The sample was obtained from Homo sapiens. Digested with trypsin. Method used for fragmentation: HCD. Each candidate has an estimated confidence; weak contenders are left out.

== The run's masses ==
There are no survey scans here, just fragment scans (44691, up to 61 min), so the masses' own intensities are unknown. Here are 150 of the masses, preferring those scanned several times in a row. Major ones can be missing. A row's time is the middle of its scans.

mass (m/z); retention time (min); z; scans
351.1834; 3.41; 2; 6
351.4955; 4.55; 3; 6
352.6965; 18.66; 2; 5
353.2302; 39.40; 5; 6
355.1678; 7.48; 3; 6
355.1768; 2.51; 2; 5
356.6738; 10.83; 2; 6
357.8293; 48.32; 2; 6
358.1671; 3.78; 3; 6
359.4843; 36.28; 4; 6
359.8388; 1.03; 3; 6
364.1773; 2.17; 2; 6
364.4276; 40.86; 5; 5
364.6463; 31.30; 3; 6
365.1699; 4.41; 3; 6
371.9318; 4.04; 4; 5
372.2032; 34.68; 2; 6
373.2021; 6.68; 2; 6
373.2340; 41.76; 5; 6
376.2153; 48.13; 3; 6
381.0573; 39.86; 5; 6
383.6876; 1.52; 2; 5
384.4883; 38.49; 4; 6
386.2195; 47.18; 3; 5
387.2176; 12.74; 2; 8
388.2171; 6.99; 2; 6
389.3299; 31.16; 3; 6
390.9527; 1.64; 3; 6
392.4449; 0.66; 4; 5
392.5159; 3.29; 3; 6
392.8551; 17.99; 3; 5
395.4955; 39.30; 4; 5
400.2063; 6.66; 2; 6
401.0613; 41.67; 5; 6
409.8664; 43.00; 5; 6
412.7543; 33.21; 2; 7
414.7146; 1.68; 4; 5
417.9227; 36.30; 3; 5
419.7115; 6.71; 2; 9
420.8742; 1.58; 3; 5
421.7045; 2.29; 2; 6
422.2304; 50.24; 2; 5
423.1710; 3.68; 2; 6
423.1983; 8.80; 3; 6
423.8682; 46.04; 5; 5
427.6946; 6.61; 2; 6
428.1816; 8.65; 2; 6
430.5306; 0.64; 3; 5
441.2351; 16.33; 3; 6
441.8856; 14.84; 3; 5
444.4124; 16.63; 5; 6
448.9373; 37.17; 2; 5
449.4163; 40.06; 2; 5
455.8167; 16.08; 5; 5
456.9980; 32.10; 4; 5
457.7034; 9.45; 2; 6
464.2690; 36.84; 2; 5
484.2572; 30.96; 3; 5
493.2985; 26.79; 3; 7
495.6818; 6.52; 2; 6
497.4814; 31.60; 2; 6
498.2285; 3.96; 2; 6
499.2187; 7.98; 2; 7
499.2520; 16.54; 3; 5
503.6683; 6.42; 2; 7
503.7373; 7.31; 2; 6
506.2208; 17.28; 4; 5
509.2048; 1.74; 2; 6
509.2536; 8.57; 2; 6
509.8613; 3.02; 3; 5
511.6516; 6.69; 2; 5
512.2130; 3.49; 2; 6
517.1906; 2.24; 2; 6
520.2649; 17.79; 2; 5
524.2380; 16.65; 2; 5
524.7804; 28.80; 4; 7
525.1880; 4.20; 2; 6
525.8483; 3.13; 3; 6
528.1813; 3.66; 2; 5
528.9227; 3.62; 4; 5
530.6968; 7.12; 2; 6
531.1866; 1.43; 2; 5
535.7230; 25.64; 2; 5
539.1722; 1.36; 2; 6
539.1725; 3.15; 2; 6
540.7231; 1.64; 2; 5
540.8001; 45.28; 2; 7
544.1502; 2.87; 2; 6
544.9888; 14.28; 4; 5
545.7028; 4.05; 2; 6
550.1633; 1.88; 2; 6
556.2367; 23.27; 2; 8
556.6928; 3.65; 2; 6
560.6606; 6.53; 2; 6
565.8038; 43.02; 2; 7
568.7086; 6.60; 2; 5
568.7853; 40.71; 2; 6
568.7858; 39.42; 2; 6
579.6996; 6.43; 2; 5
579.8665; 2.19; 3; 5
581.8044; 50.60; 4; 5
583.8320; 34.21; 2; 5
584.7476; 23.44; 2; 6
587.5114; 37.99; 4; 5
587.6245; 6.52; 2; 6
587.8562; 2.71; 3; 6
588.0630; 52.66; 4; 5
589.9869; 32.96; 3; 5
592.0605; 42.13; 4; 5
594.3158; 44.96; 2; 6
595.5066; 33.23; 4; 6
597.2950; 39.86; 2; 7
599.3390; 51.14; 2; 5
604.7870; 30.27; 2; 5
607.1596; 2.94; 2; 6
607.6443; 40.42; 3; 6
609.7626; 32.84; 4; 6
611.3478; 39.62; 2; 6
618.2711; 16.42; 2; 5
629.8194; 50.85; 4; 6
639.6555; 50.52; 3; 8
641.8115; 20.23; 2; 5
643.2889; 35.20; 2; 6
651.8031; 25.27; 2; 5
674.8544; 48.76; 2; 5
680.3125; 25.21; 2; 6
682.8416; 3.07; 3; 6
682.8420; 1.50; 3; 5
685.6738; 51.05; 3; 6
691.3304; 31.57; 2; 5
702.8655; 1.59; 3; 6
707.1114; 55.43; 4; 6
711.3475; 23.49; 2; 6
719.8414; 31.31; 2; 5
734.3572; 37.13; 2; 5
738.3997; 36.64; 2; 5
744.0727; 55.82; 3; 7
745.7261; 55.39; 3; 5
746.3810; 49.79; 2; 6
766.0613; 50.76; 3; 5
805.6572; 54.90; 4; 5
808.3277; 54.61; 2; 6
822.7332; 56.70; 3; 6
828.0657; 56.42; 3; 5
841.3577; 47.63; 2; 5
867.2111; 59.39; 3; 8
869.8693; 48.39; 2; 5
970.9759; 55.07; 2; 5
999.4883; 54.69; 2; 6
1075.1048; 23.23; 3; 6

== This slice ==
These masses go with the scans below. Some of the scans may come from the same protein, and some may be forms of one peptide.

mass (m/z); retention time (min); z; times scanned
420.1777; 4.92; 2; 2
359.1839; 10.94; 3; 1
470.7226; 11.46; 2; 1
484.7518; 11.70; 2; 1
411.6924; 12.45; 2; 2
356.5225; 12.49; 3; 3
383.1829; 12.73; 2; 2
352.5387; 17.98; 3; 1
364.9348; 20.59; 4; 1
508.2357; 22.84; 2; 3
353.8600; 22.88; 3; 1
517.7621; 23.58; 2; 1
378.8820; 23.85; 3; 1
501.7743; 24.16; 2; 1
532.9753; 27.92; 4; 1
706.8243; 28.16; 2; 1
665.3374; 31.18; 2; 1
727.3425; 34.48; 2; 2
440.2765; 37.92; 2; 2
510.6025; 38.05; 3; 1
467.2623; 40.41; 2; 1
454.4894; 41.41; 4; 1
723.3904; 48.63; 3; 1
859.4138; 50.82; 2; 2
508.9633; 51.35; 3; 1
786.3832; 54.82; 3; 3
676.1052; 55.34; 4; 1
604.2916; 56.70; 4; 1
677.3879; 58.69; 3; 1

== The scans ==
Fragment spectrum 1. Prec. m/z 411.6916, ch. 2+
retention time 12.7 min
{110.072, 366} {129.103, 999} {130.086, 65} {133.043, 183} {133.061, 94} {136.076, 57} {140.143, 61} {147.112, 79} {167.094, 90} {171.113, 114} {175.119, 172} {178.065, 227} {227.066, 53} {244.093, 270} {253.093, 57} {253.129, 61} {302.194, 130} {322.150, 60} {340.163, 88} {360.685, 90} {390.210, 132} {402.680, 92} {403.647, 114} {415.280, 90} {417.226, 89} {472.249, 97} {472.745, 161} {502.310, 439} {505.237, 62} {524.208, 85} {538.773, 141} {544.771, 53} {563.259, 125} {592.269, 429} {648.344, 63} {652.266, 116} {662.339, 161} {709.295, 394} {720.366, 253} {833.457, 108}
What it could be:
- LGGAGM(+31.99)ER 0.35
Source protein: Heterogeneous nuclear ribonucleoprotein M (HNRNPM, P52272), if the peptide is right
Peaks accounted for: 171.113: b2, 175.119: y1, 524.208: y4, 652.266: y6, 709.295: y7

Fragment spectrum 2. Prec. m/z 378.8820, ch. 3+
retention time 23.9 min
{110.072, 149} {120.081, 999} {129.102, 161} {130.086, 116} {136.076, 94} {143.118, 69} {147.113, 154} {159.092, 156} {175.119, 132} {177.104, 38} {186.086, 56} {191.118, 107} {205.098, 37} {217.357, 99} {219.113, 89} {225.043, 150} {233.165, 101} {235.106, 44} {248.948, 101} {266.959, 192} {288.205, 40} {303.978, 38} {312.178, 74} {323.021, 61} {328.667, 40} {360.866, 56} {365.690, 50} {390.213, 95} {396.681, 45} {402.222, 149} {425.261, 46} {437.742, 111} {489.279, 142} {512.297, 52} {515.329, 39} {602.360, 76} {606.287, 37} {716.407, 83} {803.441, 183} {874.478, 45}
What it could be:
- IFASNLK(+57.02)ER 0.45
- IFASNLKE(+57.02)R 0.30
The site of the modification is ambiguous.
Source protein: Bystin (BYSL, Q13895), if the peptide is right
Fragments explained for the first candidate: 120.081: imm. F, 175.119: y1, 191.118: internal FA-CO, 219.113: internal FA, 233.165: a2, 402.222: y6++, 437.742: y7++, 489.279: y3, 602.360: y4, 716.407: y5, 803.441: y6, 874.478: y7

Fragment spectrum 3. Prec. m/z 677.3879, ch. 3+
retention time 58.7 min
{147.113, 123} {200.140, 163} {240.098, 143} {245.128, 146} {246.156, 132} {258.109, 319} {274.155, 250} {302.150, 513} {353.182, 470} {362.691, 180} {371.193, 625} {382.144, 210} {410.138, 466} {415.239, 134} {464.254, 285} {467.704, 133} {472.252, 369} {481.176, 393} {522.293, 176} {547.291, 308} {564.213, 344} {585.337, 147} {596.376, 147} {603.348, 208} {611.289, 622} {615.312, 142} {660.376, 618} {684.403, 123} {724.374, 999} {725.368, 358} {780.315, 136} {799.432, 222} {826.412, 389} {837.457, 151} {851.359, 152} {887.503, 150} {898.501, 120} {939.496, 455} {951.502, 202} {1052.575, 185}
What it could be:
- GGEGALQVLPPLVDVIPEAR 0.90
Source protein: Intraflagellar transport protein 56 (IFT56, A0AVF1)
Peaks accounted for: 246.156: y2, 472.252: y4, 585.337: y5, 603.348: y11++, 684.403: y6, 799.432: y7, 898.501: y8

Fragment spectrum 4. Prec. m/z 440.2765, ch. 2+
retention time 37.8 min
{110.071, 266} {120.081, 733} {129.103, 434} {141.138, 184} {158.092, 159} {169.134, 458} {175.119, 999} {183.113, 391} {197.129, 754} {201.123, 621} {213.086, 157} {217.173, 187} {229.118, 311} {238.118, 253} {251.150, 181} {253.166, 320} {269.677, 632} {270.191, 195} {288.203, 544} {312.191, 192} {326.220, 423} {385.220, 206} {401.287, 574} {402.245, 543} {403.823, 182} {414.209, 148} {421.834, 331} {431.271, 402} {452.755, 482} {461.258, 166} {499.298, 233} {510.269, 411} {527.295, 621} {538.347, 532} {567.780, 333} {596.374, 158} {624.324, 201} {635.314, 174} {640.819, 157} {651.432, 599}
What it could be:
- EVLHLLR 0.95
Source protein: Intraflagellar transport protein 56 (IFT56, A0AVF1) (or a close relative)
Peaks accounted for: 110.071: imm. H, 158.092: y1-NH3, 175.119: y1, 201.123: a2, 229.118: b2, 251.150: internal LH, 269.677: y4++, 270.191: y2-H2O, 288.203: y2, 326.220: y5++, 401.287: y3, 431.271: prec-H2O++, 538.347: y4, 651.432: y5

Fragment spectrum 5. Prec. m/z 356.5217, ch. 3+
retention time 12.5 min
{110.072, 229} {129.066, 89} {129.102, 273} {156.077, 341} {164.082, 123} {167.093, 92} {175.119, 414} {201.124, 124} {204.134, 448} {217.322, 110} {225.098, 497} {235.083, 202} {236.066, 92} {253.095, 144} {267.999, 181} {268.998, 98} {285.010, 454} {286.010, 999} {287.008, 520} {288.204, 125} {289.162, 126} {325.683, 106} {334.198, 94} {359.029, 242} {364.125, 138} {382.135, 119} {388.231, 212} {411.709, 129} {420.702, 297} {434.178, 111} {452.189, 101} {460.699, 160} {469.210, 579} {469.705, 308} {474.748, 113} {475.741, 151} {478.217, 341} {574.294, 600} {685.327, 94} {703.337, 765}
What it could be: no peptide assigned

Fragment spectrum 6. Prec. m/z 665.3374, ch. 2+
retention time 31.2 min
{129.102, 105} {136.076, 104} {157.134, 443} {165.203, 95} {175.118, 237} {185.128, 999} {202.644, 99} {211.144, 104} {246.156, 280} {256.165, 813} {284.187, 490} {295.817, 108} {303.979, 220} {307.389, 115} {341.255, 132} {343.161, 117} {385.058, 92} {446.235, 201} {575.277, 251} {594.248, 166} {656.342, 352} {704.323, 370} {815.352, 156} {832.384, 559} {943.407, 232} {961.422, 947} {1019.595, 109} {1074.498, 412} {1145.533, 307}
What it could be:
- LAALEQEEAEAR 0.99
Source protein: Periplakin (PPL, O60437)
Peaks accounted for: 157.134: a2, 175.118: y1, 185.128: b2, 246.156: y2, 256.165: b3, 446.235: y4, 575.277: y5, 704.323: y6, 815.352: y7-NH3, 832.384: y7, 943.407: y8-H2O, 961.422: y8, 1074.498: y9, 1145.533: y10

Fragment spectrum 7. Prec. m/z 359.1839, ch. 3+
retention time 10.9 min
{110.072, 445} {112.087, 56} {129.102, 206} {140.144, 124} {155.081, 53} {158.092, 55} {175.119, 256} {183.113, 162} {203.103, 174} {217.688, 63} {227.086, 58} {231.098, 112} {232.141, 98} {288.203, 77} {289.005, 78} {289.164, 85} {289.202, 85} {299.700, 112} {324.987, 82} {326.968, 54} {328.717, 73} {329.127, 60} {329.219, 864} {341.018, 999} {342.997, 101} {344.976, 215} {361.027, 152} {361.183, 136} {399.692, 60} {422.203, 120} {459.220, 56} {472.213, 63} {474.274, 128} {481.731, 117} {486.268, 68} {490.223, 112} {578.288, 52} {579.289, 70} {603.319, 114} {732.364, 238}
What it could be:
- ITEEQDKGR 0.98
Source protein: Protein AHNAK2 (AHNAK2, Q8IVF2)
Peaks accounted for: 112.087: imm. R-NH3, 158.092: y1-NH3, 175.119: y1, 232.141: y2, 422.203: y7-H2O++, 481.731: y8++, 603.319: y5, 732.364: y6

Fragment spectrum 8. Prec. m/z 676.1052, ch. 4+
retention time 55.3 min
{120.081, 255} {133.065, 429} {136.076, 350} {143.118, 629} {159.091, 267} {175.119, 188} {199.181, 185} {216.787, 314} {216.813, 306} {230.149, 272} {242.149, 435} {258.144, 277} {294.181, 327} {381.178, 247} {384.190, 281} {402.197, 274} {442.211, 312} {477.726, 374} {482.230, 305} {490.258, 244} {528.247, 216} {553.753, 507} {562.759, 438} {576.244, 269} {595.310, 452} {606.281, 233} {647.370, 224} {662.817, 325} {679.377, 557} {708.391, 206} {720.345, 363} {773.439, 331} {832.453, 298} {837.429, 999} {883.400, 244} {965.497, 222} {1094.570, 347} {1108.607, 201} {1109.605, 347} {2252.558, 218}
What it could be:
- THSHSAVYATSLSPPVVEQIITSM(+15.99)K via the M+2 peak 0.90
Source protein: Serine palmitoyltransferase 2 (SPTLC2, O15270)
Peaks accounted for: 136.076: imm. Y, 230.149: y2-CH4SO, 258.144: internal SAV, 294.181: internal PPV, 381.178: y3, 442.211: b8++, 477.726: b9++, 482.230: y4, 528.247: b10++, 562.759: b11-H2O++, 595.310: y5, 647.370: y12-CH4SO++, 662.817: b13-H2O++, 679.377: y12++, 708.391: y6, 720.345: b7, 883.400: b8, 965.497: y8

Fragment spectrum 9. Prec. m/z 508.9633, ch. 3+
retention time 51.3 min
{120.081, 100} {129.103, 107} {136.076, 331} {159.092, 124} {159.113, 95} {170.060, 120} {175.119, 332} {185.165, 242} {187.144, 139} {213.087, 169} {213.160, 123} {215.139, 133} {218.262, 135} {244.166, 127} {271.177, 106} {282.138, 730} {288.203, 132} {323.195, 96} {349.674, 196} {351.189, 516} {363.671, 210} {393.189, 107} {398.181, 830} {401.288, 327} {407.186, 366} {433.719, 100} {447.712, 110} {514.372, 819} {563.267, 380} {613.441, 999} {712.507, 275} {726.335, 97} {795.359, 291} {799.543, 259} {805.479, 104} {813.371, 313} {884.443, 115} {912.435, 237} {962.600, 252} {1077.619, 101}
What it could be:
- (+57.02)-RHPDYSVVLLLR 0.65
- RH(+57.02)PDYSVVLLLR 0.10
The site of the modification is ambiguous.
Source protein: Albumin (ALB, P02768), if the peptide is right
Fragments explained for the first candidate: 136.076: imm. Y, 175.119: y1, 185.165: internal VL-CO, 213.087: internal PD, 213.160: internal VL, 271.177: y2-NH3, 282.138: b4++, 288.203: y2, 323.195: a2, 351.189: b2, 363.671: b5++, 398.181: b6-H2O++, 401.288: y3, 407.186: b6++, 447.712: b7-H2O++, 514.372: y4, 563.267: b4, 613.441: y5, 712.507: y6, 726.335: b5, 795.359: b6-H2O, 799.543: y7, 813.371: b6, 884.443: a7, 912.435: b7, 962.600: y8, 1077.619: y9

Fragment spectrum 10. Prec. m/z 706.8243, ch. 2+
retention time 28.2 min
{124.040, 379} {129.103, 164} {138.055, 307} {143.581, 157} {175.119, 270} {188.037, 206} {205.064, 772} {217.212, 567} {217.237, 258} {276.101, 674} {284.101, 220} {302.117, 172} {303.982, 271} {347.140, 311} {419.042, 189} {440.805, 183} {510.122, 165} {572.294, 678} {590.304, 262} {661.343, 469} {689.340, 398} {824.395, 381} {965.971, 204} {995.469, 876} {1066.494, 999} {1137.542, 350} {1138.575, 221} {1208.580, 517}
What it could be:
- GM(+15.99)AAAGNYAW(+15.99)VNR 0.70
Source protein: RNA-splicing ligase RtcB homolog (RTCB, Q9Y3I0), if the peptide is right
Peaks accounted for: 175.119: y1, 205.064: b2, 276.101: b3, 347.140: b4, 572.294: y4-H2O, 590.304: y4, 661.343: y5, 995.469: y8, 1137.542: y10, 1208.580: y11

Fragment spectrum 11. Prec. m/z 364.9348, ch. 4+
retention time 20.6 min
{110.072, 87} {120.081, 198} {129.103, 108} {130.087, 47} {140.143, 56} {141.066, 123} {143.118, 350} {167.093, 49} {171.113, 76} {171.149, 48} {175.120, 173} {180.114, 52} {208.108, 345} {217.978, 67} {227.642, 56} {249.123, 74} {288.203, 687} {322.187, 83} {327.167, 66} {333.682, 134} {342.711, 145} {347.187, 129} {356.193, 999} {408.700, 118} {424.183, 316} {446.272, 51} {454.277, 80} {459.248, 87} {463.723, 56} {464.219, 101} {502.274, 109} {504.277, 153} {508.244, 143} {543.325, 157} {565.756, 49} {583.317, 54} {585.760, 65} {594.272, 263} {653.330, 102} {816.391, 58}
What it could be:
- AVVGDAQYH(+57.02)HFR 0.70
Source protein: Galectin-7 (LGALS7, P47929), if the peptide is right
Peaks accounted for: 110.072: imm. H, 120.081: imm. F, 143.118: a2, 171.113: b2, 175.120: y1, 322.187: y2, 327.167: y4++, 408.700: y5++, 459.248: y3, 464.219: y6-NH3++, 508.244: y7++, 565.756: y8++, 585.760: y9-NH3++, 594.272: y9++, 653.330: y4, 816.391: y5

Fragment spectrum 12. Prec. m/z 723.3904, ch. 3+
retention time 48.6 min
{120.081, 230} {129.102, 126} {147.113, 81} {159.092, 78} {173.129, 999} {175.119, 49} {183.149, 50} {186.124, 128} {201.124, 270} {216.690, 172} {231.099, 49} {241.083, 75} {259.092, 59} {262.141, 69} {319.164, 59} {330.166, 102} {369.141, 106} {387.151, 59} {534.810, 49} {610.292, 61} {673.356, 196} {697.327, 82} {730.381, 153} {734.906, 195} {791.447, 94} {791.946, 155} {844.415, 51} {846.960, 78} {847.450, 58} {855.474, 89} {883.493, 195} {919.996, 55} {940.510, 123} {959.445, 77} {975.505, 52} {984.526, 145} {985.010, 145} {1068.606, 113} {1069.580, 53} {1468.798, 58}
What it could be:
- SIEEQLGTEIK(+57.02)PIPSNIDK 0.45
- SIEEQLGTEIKPIPSNID(+57.02)K 0.20
The site of the modification is ambiguous.
Source protein: Probable ATP-dependent RNA helicase DDX6 (DDX6, P26196), if the peptide is right
Fragments explained for the first candidate: 129.102: y1-H2O, 147.113: y1, 173.129: a2, 201.124: b2, 231.099: internal TE, 241.083: internal EE-H2O, 259.092: internal EE, 262.141: y2, 330.166: b3, 369.141: internal EEQ-H2O, 387.151: internal EEQ, 534.810: y9++, 673.356: y6, 734.906: y13++, 791.447: y14++, 791.946: y14++ 13C, 846.960: y15-NH3++, 855.474: y15++, 883.493: y8, 919.996: y16++, 975.505: y17-H2O++, 984.526: y17++, 1068.606: y9, 1468.798: y13

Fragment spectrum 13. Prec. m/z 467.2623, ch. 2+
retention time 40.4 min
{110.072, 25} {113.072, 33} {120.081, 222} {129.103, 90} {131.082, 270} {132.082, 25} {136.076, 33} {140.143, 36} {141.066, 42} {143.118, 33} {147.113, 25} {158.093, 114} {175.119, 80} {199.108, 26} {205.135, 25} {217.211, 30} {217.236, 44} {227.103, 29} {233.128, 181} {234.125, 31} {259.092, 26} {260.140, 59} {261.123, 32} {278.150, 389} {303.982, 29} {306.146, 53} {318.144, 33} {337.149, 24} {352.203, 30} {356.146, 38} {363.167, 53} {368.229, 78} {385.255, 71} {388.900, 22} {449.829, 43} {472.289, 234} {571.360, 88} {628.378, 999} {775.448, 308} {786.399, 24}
What it could be:
- (+57.02)-TFGVSPLR 0.85
Source protein: Protein KPLCE (KPLCE, Q5T750)
Peaks accounted for: 120.081: imm. F, 131.082: a1, 158.093: y1-NH3, 175.119: y1, 278.150: a2, 306.146: b2, 363.167: b3, 368.229: y3-NH3, 385.255: y3, 472.289: y4, 571.360: y5, 628.378: y6, 775.448: y7

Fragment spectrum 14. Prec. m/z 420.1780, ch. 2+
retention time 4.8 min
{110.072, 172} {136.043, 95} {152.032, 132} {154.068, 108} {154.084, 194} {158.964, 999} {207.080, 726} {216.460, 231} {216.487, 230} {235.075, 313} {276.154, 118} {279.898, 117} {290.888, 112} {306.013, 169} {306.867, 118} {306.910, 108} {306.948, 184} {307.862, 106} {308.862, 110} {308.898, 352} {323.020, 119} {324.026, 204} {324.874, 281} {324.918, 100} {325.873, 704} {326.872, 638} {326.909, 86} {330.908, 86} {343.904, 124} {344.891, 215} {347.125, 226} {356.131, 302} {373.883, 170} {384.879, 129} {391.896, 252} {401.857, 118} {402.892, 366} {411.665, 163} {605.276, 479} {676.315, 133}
What it could be:
- M(+15.99)SEEAEK 0.70
Source protein: Protein FAM177A1 (FAM177A1, Q8N128), if the peptide is right
Peaks accounted for: 207.080: a2, 235.075: b2, 276.154: y2, 411.665: prec-NH3++, 605.276: y5

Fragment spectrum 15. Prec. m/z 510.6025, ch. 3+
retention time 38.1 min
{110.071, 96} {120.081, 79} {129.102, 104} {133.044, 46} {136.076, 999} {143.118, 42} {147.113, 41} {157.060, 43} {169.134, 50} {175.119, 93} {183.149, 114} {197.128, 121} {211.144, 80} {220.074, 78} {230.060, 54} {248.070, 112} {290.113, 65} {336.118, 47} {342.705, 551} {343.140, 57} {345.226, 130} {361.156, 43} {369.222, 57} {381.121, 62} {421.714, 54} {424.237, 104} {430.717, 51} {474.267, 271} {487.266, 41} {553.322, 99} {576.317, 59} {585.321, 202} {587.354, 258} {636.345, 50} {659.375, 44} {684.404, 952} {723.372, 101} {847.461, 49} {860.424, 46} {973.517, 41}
What it could be:
- C(+57.02)SIPVLHSSAAM(+15.99)LK 0.99
Source protein: Bystin (BYSL, Q13895)
Peaks accounted for: 110.071: imm. H, 129.102: y1-H2O, 133.044: a1, 147.113: y1, 220.074: a2, 230.060: b2-H2O, 248.070: b2, 343.140: b3-H2O, 361.156: b3, 421.714: y8-H2O++, 430.717: y8++, 487.266: y9++, 553.322: y11-CH4SO++, 576.317: y11-H2O++, 585.321: y11++, 636.345: y6, 659.375: y7-CH4SO, 723.372: y7, 860.424: y8, 973.517: y9

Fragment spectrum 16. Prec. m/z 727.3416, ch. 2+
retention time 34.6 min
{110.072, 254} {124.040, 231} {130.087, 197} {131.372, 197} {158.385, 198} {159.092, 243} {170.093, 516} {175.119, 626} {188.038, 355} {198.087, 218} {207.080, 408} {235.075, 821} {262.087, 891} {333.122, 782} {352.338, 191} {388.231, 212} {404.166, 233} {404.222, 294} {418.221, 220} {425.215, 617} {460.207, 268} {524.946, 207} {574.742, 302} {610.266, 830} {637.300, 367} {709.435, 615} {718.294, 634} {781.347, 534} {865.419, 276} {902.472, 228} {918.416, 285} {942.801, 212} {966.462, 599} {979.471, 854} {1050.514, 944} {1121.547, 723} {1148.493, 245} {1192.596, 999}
What it could be:
- (+57.02)-GM(+15.99)AAAGNYAWVNR 0.90
Source protein: RNA-splicing ligase RtcB homolog (RTCB, Q9Y3I0)
Peaks accounted for: 159.092: imm. W, 175.119: y1, 198.087: b2-CH4SO, 262.087: b2, 333.122: b3, 388.231: y3, 404.166: b4, 979.471: y8, 1050.514: y9, 1121.547: y10, 1148.493: b11-NH3, 1192.596: y11

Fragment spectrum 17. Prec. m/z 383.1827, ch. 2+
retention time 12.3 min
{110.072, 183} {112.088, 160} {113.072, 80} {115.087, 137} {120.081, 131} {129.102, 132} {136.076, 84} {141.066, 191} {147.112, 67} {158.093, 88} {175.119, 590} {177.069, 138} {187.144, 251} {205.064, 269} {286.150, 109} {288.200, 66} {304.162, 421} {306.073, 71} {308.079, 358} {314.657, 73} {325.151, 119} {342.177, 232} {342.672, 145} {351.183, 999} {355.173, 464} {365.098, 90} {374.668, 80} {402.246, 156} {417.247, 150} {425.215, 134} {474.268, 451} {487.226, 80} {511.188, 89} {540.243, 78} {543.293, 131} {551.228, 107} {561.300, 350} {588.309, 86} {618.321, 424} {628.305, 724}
What it could be:
- M(+15.99)GSGIER 0.99
Source protein: Heterogeneous nuclear ribonucleoprotein M (HNRNPM, P52272)
Peaks accounted for: 112.088: imm. R-NH3, 141.066: b2-CH4SO, 158.093: y1-NH3, 175.119: y1, 177.069: a2, 205.064: b2, 286.150: y2-H2O, 304.162: y2, 351.183: prec-CH4SO++, 374.668: prec-NH3++, 417.247: y3, 474.268: y4, 543.293: y5-H2O, 561.300: y5, 618.321: y6

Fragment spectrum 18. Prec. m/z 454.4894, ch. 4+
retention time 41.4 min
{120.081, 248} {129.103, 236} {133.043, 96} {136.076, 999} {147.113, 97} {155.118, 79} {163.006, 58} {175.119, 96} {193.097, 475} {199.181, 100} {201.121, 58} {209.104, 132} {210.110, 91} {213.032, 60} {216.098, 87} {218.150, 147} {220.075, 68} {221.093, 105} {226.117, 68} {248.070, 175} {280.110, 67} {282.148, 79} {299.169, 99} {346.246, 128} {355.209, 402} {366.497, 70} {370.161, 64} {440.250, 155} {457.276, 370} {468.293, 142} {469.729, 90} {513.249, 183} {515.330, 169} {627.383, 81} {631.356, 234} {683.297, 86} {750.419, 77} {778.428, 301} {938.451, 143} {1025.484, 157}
What it could be:
- KISQLGYSC(+57.02)FYIHAK 0.99
Source protein: Probable ATP-dependent RNA helicase DDX6 (DDX6, P26196)
Peaks accounted for: 120.081: imm. F, 129.103: y1-H2O, 133.043: imm. C(cam), 136.076: imm. Y, 147.113: y1, 193.097: internal GY-CO, 201.121: y2-NH3, 209.104: internal HA, 216.098: internal SQ, 218.150: y2, 220.075: internal SC(+57.02)-CO, 221.093: internal GY, 248.070: internal SC(+57.02), 299.169: internal QLG, 355.209: y3, 440.250: b4-NH3, 457.276: b4, 468.293: y4, 469.729: y7++, 513.249: y8++, 627.383: b6, 631.356: y5, 778.428: y6, 938.451: y7, 1025.484: y8

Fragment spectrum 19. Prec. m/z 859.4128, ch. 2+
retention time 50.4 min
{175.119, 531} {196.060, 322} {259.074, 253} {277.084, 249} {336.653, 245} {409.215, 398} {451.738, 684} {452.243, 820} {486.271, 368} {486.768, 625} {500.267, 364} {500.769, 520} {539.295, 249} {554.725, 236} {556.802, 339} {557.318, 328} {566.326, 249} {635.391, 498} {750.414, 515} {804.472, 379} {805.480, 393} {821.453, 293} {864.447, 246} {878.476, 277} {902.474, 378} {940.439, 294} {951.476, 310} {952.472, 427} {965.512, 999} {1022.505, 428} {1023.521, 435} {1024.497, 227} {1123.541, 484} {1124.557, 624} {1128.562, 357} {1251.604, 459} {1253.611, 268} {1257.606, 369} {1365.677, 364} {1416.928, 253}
What it could be:
- IAEM(+15.99)EYSGAN(+0.98)SIFLR 0.98
Source protein: Bystin (BYSL, Q13895)
Peaks accounted for: 175.119: y1, 635.391: y5, 750.414: y6, 821.453: y7, 878.476: y8, 965.512: y9, 1128.562: y10, 1257.606: y11

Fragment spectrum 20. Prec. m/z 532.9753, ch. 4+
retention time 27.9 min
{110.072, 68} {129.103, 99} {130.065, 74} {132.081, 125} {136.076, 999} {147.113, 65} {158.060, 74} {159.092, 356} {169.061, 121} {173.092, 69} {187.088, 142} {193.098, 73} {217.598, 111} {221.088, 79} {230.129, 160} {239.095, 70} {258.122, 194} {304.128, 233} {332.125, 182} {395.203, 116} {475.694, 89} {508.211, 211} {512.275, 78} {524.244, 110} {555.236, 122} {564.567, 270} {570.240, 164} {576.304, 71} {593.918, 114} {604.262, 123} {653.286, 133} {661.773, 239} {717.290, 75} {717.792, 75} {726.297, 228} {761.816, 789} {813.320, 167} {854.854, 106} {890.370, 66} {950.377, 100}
What it could be:
- EGYAWAEDKEHC(+57.02)EEYGR 0.99
Source protein: RNA-splicing ligase RtcB homolog (RTCB, Q9Y3I0)
Peaks accounted for: 110.072: imm. H, 136.076: imm. Y, 159.092: imm. W, 169.061: b2-H2O, 230.129: internal AW-CO, 258.122: internal AW, 332.125: b3-H2O, 395.203: y3, 475.694: y7++, 508.211: y12+++, 524.244: y4, 555.236: internal KEHC(+57.02), 570.240: y13+++, 593.918: y14+++, 604.262: y9++, 653.286: y5, 661.773: y10++, 717.290: y11-H2O++, 717.792: y11-H2O++ 13C, 726.297: y11++, 761.816: y12++, 813.320: y6, 854.854: y13++, 890.370: y14++, 950.377: y7

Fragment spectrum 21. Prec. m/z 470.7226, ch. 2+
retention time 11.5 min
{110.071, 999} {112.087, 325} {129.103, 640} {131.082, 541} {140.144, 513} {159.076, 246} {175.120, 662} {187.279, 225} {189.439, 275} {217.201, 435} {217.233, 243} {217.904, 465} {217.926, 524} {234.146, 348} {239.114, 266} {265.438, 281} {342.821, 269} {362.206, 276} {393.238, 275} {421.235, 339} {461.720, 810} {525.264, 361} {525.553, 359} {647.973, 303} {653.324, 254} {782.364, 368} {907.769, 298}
What it could be:
- GTEQYQSK 0.95
Source protein: DNA primase large subunit (PRIM2, P49643)
Peaks accounted for: 129.103: y1-H2O, 131.082: a2, 159.076: b2, 234.146: y2, 362.206: y3, 461.720: prec-H2O++, 525.264: y4, 653.324: y5, 782.364: y6

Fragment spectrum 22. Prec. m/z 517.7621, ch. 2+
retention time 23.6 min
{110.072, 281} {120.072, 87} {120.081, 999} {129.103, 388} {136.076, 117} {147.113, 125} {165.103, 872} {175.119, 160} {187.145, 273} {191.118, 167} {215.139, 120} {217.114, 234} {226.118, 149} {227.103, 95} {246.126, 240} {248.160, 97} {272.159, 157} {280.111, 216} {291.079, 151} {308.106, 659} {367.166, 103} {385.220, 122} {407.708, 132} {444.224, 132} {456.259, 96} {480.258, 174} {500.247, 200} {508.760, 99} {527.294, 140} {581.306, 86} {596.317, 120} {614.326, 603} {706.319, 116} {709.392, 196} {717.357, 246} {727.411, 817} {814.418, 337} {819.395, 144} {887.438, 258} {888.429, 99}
What it could be:
- FC(+57.02)LSAAHTK 0.99
Source protein: Serine palmitoyltransferase 2 (SPTLC2, O15270)
Peaks accounted for: 110.072: imm. H, 120.081: imm. F, 129.103: y1-H2O, 147.113: y1, 248.160: y2, 272.159: internal LSA, 280.111: a2, 308.106: b2, 385.220: y3, 444.224: y8++, 456.259: y4, 527.294: y5, 596.317: y6-H2O, 614.326: y6, 709.392: y7-H2O, 727.411: y7, 887.438: y8

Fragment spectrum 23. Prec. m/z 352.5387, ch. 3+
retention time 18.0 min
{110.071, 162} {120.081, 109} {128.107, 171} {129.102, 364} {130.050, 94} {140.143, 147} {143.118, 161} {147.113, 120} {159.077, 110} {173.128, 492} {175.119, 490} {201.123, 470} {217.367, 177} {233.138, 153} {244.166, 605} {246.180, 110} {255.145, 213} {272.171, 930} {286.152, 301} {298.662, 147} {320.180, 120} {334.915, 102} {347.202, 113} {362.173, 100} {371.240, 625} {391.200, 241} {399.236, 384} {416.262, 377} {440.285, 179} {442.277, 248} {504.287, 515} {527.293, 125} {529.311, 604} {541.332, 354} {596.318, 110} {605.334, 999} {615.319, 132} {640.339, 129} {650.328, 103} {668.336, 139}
What it could be:
- RELQSAVPR 0.99
Source protein: Bystin (BYSL, Q13895)
Peaks accounted for: 159.077: internal SA, 175.119: y1, 255.145: y2-NH3, 272.171: y2, 286.152: b2, 298.662: b5-H2O++, 320.180: y6-H2O++, 371.240: y3, 399.236: b3, 442.277: y4, 527.293: b4, 529.311: y5, 596.318: b5-H2O, 640.339: y6-NH3, 668.336: b6-NH3

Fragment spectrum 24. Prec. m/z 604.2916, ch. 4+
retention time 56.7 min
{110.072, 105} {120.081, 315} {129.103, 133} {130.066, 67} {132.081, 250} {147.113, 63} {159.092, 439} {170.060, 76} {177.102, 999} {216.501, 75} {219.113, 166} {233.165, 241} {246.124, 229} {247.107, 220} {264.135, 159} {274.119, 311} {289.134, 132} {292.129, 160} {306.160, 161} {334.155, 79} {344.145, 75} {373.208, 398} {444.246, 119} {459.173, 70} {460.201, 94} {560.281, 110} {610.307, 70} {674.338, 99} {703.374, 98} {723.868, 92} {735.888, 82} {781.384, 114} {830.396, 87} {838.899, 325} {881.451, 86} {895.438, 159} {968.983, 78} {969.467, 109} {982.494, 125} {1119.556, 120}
What it could be:
- (+57.02)-FSWFIDDVEVHTAQTHAPEK 0.65
Peaks accounted for: 110.072: imm. H, 120.081: imm. F, 129.103: y1-H2O, 130.066: y2-NH3++, 147.113: y1, 159.092: imm. W, 177.102: a1, 264.135: a2, 274.119: b2-H2O, 292.129: b2, 306.160: internal WF-CO, 334.155: internal WF, 344.145: internal IDD, 373.208: y3, 444.246: y4, 459.173: internal DDVE, 460.201: b3-H2O, 560.281: y10++, 674.338: y12++, 723.868: y13++, 781.384: y14++, 838.899: y15++, 881.451: y8, 895.438: y16++, 968.983: y17++, 982.494: y9, 1119.556: y10

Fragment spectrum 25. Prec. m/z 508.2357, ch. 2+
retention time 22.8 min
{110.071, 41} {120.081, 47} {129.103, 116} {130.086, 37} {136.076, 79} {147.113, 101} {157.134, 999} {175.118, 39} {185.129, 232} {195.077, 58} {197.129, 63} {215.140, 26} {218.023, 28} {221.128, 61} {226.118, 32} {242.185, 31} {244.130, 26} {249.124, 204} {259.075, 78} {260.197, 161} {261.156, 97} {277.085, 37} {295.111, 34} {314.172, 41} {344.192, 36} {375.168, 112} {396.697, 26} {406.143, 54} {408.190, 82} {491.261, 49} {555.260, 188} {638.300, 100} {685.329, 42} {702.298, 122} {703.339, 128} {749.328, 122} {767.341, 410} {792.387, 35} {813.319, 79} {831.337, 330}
What it could be:
- AIEM(+15.99)FM(+15.99)NK 0.99
Source protein: Bystin (BYSL, Q13895)
Peaks accounted for: 120.081: imm. F, 129.103: y1-H2O, 130.086: y1-NH3, 147.113: y1, 157.134: a2, 185.129: b2, 244.130: y2-NH3, 259.075: internal EM(+15.99)-H2O, 261.156: y2, 277.085: internal EM(+15.99), 295.111: internal M(+15.99)F, 314.172: b3, 344.192: y3-CH4SO, 408.190: y3, 491.261: y4-CH4SO, 555.260: y4, 638.300: y5-CH4SO, 702.298: y5, 767.341: y6-CH4SO, 813.319: y6-H2O, 831.337: y6

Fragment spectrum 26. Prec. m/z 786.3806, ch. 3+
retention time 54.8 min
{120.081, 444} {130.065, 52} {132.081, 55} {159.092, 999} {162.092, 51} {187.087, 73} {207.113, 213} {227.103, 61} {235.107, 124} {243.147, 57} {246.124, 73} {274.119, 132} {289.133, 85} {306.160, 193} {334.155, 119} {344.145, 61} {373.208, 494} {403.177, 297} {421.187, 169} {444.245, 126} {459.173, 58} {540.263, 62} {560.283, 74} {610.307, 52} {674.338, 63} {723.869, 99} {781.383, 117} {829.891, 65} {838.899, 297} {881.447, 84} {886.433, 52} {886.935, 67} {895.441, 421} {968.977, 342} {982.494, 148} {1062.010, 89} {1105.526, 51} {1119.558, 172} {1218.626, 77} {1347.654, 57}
What it could be:
- FSWFIDDVEVHTAQTHAPEK 0.99
Peaks accounted for: 120.081: imm. F, 159.092: imm. W, 207.113: a2, 227.103: internal PE, 235.107: b2, 246.124: internal SW-CO, 274.119: internal SW, 306.160: internal WF-CO, 334.155: internal WF, 344.145: internal IDD, 373.208: y3, 403.177: b3-H2O, 421.187: b3, 444.245: y4, 459.173: internal DDVE, 560.283: y10++, 674.338: y12++, 723.869: y13++, 781.383: y14++, 838.899: y15++, 881.447: y8, 886.433: y16-H2O++, 886.935: y16-NH3++, 895.441: y16++, 968.977: y17++, 982.494: y9, 1062.010: y18++, 1105.526: y19++, 1119.558: y10, 1218.626: y11, 1347.654: y12

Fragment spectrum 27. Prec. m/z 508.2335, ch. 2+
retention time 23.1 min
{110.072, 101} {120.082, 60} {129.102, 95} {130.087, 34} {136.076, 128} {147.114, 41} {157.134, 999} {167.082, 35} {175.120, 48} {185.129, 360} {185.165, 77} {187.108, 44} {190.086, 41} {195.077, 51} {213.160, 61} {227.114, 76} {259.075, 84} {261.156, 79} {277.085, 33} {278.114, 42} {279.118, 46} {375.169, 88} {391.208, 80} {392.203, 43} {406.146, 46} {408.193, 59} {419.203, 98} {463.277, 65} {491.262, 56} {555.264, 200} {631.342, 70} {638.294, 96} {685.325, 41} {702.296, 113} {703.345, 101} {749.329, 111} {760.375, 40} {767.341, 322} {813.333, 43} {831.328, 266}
Same precursor as scan 25 and at about the same time. The peaks in common include that scan's b2, y1, y2, y3, y4 and y5.
What it could be:
- AIEM(+15.99)FM(+15.99)NK 0.99
Source protein: Bystin (BYSL, Q13895)
Peaks accounted for: 120.082: imm. F, 129.102: y1-H2O, 130.087: y1-NH3, 147.114: y1, 157.134: a2, 185.129: b2, 259.075: internal EM(+15.99)-H2O, 261.156: y2, 277.085: internal EM(+15.99), 408.193: y3, 491.262: y4-CH4SO, 555.264: y4, 638.294: y5-CH4SO, 702.296: y5, 767.341: y6-CH4SO, 813.333: y6-H2O

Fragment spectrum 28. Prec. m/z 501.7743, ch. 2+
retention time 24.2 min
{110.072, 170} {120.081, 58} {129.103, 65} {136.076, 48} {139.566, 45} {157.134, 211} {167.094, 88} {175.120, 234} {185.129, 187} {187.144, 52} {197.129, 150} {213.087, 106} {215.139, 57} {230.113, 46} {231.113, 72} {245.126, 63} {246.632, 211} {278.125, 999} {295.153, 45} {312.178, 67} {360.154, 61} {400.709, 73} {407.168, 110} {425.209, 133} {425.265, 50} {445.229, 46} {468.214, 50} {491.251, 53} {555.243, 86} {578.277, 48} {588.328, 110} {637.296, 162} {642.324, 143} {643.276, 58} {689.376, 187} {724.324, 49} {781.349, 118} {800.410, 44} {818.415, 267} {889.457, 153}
What it could be:
- LAETYLHR 0.99
Source protein: Probable ATP-dependent RNA helicase DDX6 (DDX6, P26196)
Peaks accounted for: 110.072: imm. H, 136.076: imm. Y, 157.134: a2, 175.120: y1, 185.129: b2, 295.153: y2-NH3, 312.178: y2, 400.709: y6-H2O++, 425.265: y3, 445.229: y7++, 578.277: b5, 588.328: y4, 689.376: y5, 800.410: y6-H2O, 818.415: y6, 889.457: y7

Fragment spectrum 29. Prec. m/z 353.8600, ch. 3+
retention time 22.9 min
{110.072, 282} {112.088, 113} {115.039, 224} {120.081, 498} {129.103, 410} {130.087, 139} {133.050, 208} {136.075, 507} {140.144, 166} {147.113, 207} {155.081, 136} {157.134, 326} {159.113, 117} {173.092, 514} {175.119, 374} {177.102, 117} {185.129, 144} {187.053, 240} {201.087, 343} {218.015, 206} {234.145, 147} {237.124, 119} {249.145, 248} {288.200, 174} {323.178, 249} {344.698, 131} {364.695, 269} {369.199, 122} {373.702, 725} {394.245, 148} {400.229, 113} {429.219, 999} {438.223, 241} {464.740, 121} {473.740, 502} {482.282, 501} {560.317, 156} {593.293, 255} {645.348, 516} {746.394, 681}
Against scan 28, the neutral mass is about 57.02 Da heavier. Recurring here: scan 28's b2 and y1. Moved by the same mass, divided by the ion's charge: scan 28's y2 to 369.199, y3 to 482.282, y4 to 645.348, y5 to 746.394, y7++ to 473.740.
What it could be:
- LAETYLH(+57.02)R 0.90
Source protein: Probable ATP-dependent RNA helicase DDX6 (DDX6, P26196)
Peaks accounted for: 110.072: imm. H, 112.088: imm. R-NH3, 136.075: imm. Y, 157.134: a2, 173.092: internal AE-CO, 175.119: y1, 185.129: b2, 201.087: internal AE, 323.178: y4++, 364.695: y5-H2O++, 369.199: y2, 373.702: y5++, 429.219: y6-H2O++, 438.223: y6++, 464.740: y7-H2O++, 473.740: y7++, 482.282: y3, 645.348: y4, 746.394: y5

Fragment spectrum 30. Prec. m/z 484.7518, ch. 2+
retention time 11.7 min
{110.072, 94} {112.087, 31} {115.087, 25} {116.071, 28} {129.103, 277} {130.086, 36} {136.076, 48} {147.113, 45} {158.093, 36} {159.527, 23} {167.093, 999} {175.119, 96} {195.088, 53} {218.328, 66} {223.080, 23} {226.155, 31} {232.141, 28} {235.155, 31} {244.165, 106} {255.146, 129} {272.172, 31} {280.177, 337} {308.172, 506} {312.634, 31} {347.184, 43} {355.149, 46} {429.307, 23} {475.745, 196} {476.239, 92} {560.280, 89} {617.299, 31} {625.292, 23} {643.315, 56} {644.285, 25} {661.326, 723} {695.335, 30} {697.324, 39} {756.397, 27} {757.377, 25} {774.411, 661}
What it could be:
- H(+57.02)LTSNSPR 0.80
- (+57.02)-HLTSNSPR 0.05
The site of the modification is ambiguous.
Source protein: Junction plakoglobin (JUP, P14923)
Fragments explained for the first candidate: 110.072: imm. H, 112.087: imm. R-NH3, 158.093: y1-NH3, 167.093: a1, 175.119: y1, 255.146: y2-NH3, 272.172: y2, 280.177: a2, 308.172: b2, 475.745: prec-H2O++, 476.239: prec-NH3++, 560.280: y5, 643.315: y6-H2O, 661.326: y6, 697.324: b6, 756.397: y7-H2O, 757.377: y7-NH3, 774.411: y7

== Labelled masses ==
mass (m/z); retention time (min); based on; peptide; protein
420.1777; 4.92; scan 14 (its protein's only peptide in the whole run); M(+15.99)SEEAEK (uncertain); FAM177A1, if the peptide is right (rests on one peptide)
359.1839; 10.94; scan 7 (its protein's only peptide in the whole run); ITEEQDKGR; AHNAK2 (rests on one peptide)
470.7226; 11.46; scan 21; GTEQYQSK; PRIM2
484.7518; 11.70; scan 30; H(+57.02)LTSNSPR (site uncertain); JUP
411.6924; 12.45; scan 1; LGGAGM(+31.99)ER (only a guess); HNRNPM, if the peptide is right
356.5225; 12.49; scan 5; unknown; -
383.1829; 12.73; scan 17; M(+15.99)GSGIER; HNRNPM
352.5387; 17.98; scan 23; RELQSAVPR; BYSL
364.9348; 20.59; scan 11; AVVGDAQYH(+57.02)HFR (uncertain); LGALS7, if the peptide is right
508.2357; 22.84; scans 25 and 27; AIEM(+15.99)FM(+15.99)NK; BYSL
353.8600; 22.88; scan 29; LAETYLH(+57.02)R; DDX6
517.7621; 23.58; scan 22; FC(+57.02)LSAAHTK; SPTLC2
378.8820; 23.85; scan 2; IFASNLK(+57.02)ER (only a guess); BYSL, if the peptide is right
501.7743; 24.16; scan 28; LAETYLHR; DDX6
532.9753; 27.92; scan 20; EGYAWAEDKEHC(+57.02)EEYGR; RTCB
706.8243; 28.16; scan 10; GM(+15.99)AAAGNYAW(+15.99)VNR (uncertain); RTCB, if the peptide is right
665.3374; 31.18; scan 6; LAALEQEEAEAR; PPL
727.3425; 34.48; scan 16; (+57.02)-GM(+15.99)AAAGNYAWVNR; RTCB
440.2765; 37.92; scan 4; EVLHLLR; IFT56 (or a close relative)
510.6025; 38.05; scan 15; C(+57.02)SIPVLHSSAAM(+15.99)LK; BYSL
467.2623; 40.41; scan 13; (+57.02)-TFGVSPLR; KPLCE
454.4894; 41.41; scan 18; KISQLGYSC(+57.02)FYIHAK; DDX6
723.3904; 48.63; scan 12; SIEEQLGTEIK(+57.02)PIPSNIDK (only a guess); DDX6, if the peptide is right
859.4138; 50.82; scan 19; IAEM(+15.99)EYSGAN(+0.98)SIFLR; BYSL
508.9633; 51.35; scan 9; (+57.02)-RHPDYSVVLLLR (uncertain); ALB, if the peptide is right
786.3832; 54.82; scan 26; FSWFIDDVEVHTAQTHAPEK; -
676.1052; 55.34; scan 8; THSHSAVYATSLSPPVVEQIITSM(+15.99)K via the M+2 peak; SPTLC2
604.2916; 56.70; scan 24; (+57.02)-FSWFIDDVEVHTAQTHAPEK (uncertain); -
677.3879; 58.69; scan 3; GGEGALQVLPPLVDVIPEAR; IFT56

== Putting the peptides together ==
- Scans 3 and 4: 2 peptides of Intraflagellar transport protein 56 (IFT56, A0AVF1). These scans cover residues 269-288 and 523-529 of its 554 residues. 1 of the peptides could also come from a close relative.
- Scans 8 and 22: 2 peptides of Serine palmitoyltransferase 2 (SPTLC2, O15270). These scans cover residues 400-424 and 510-518 of its 562 residues.
- Scans 15, 19, 23, 25 and 27: 4 peptides of Bystin (BYSL, Q13895). These scans cover residues 132-139, 315-343 and 419-427 of its 437 residues. Scan 2 may belong here too.
- Scans 16 and 20: 2 peptides of RNA-splicing ligase RtcB homolog (RTCB, Q9Y3I0). These scans cover residues 182-198 and 309-321 of its 505 residues. Scan 10 may belong here too.
- Scans 18, 28 and 29: 2 peptides of Probable ATP-dependent RNA helicase DDX6 (DDX6, P26196). These scans cover residues 353-367 and 414-421 of its 483 residues. Scan 12 may belong here too.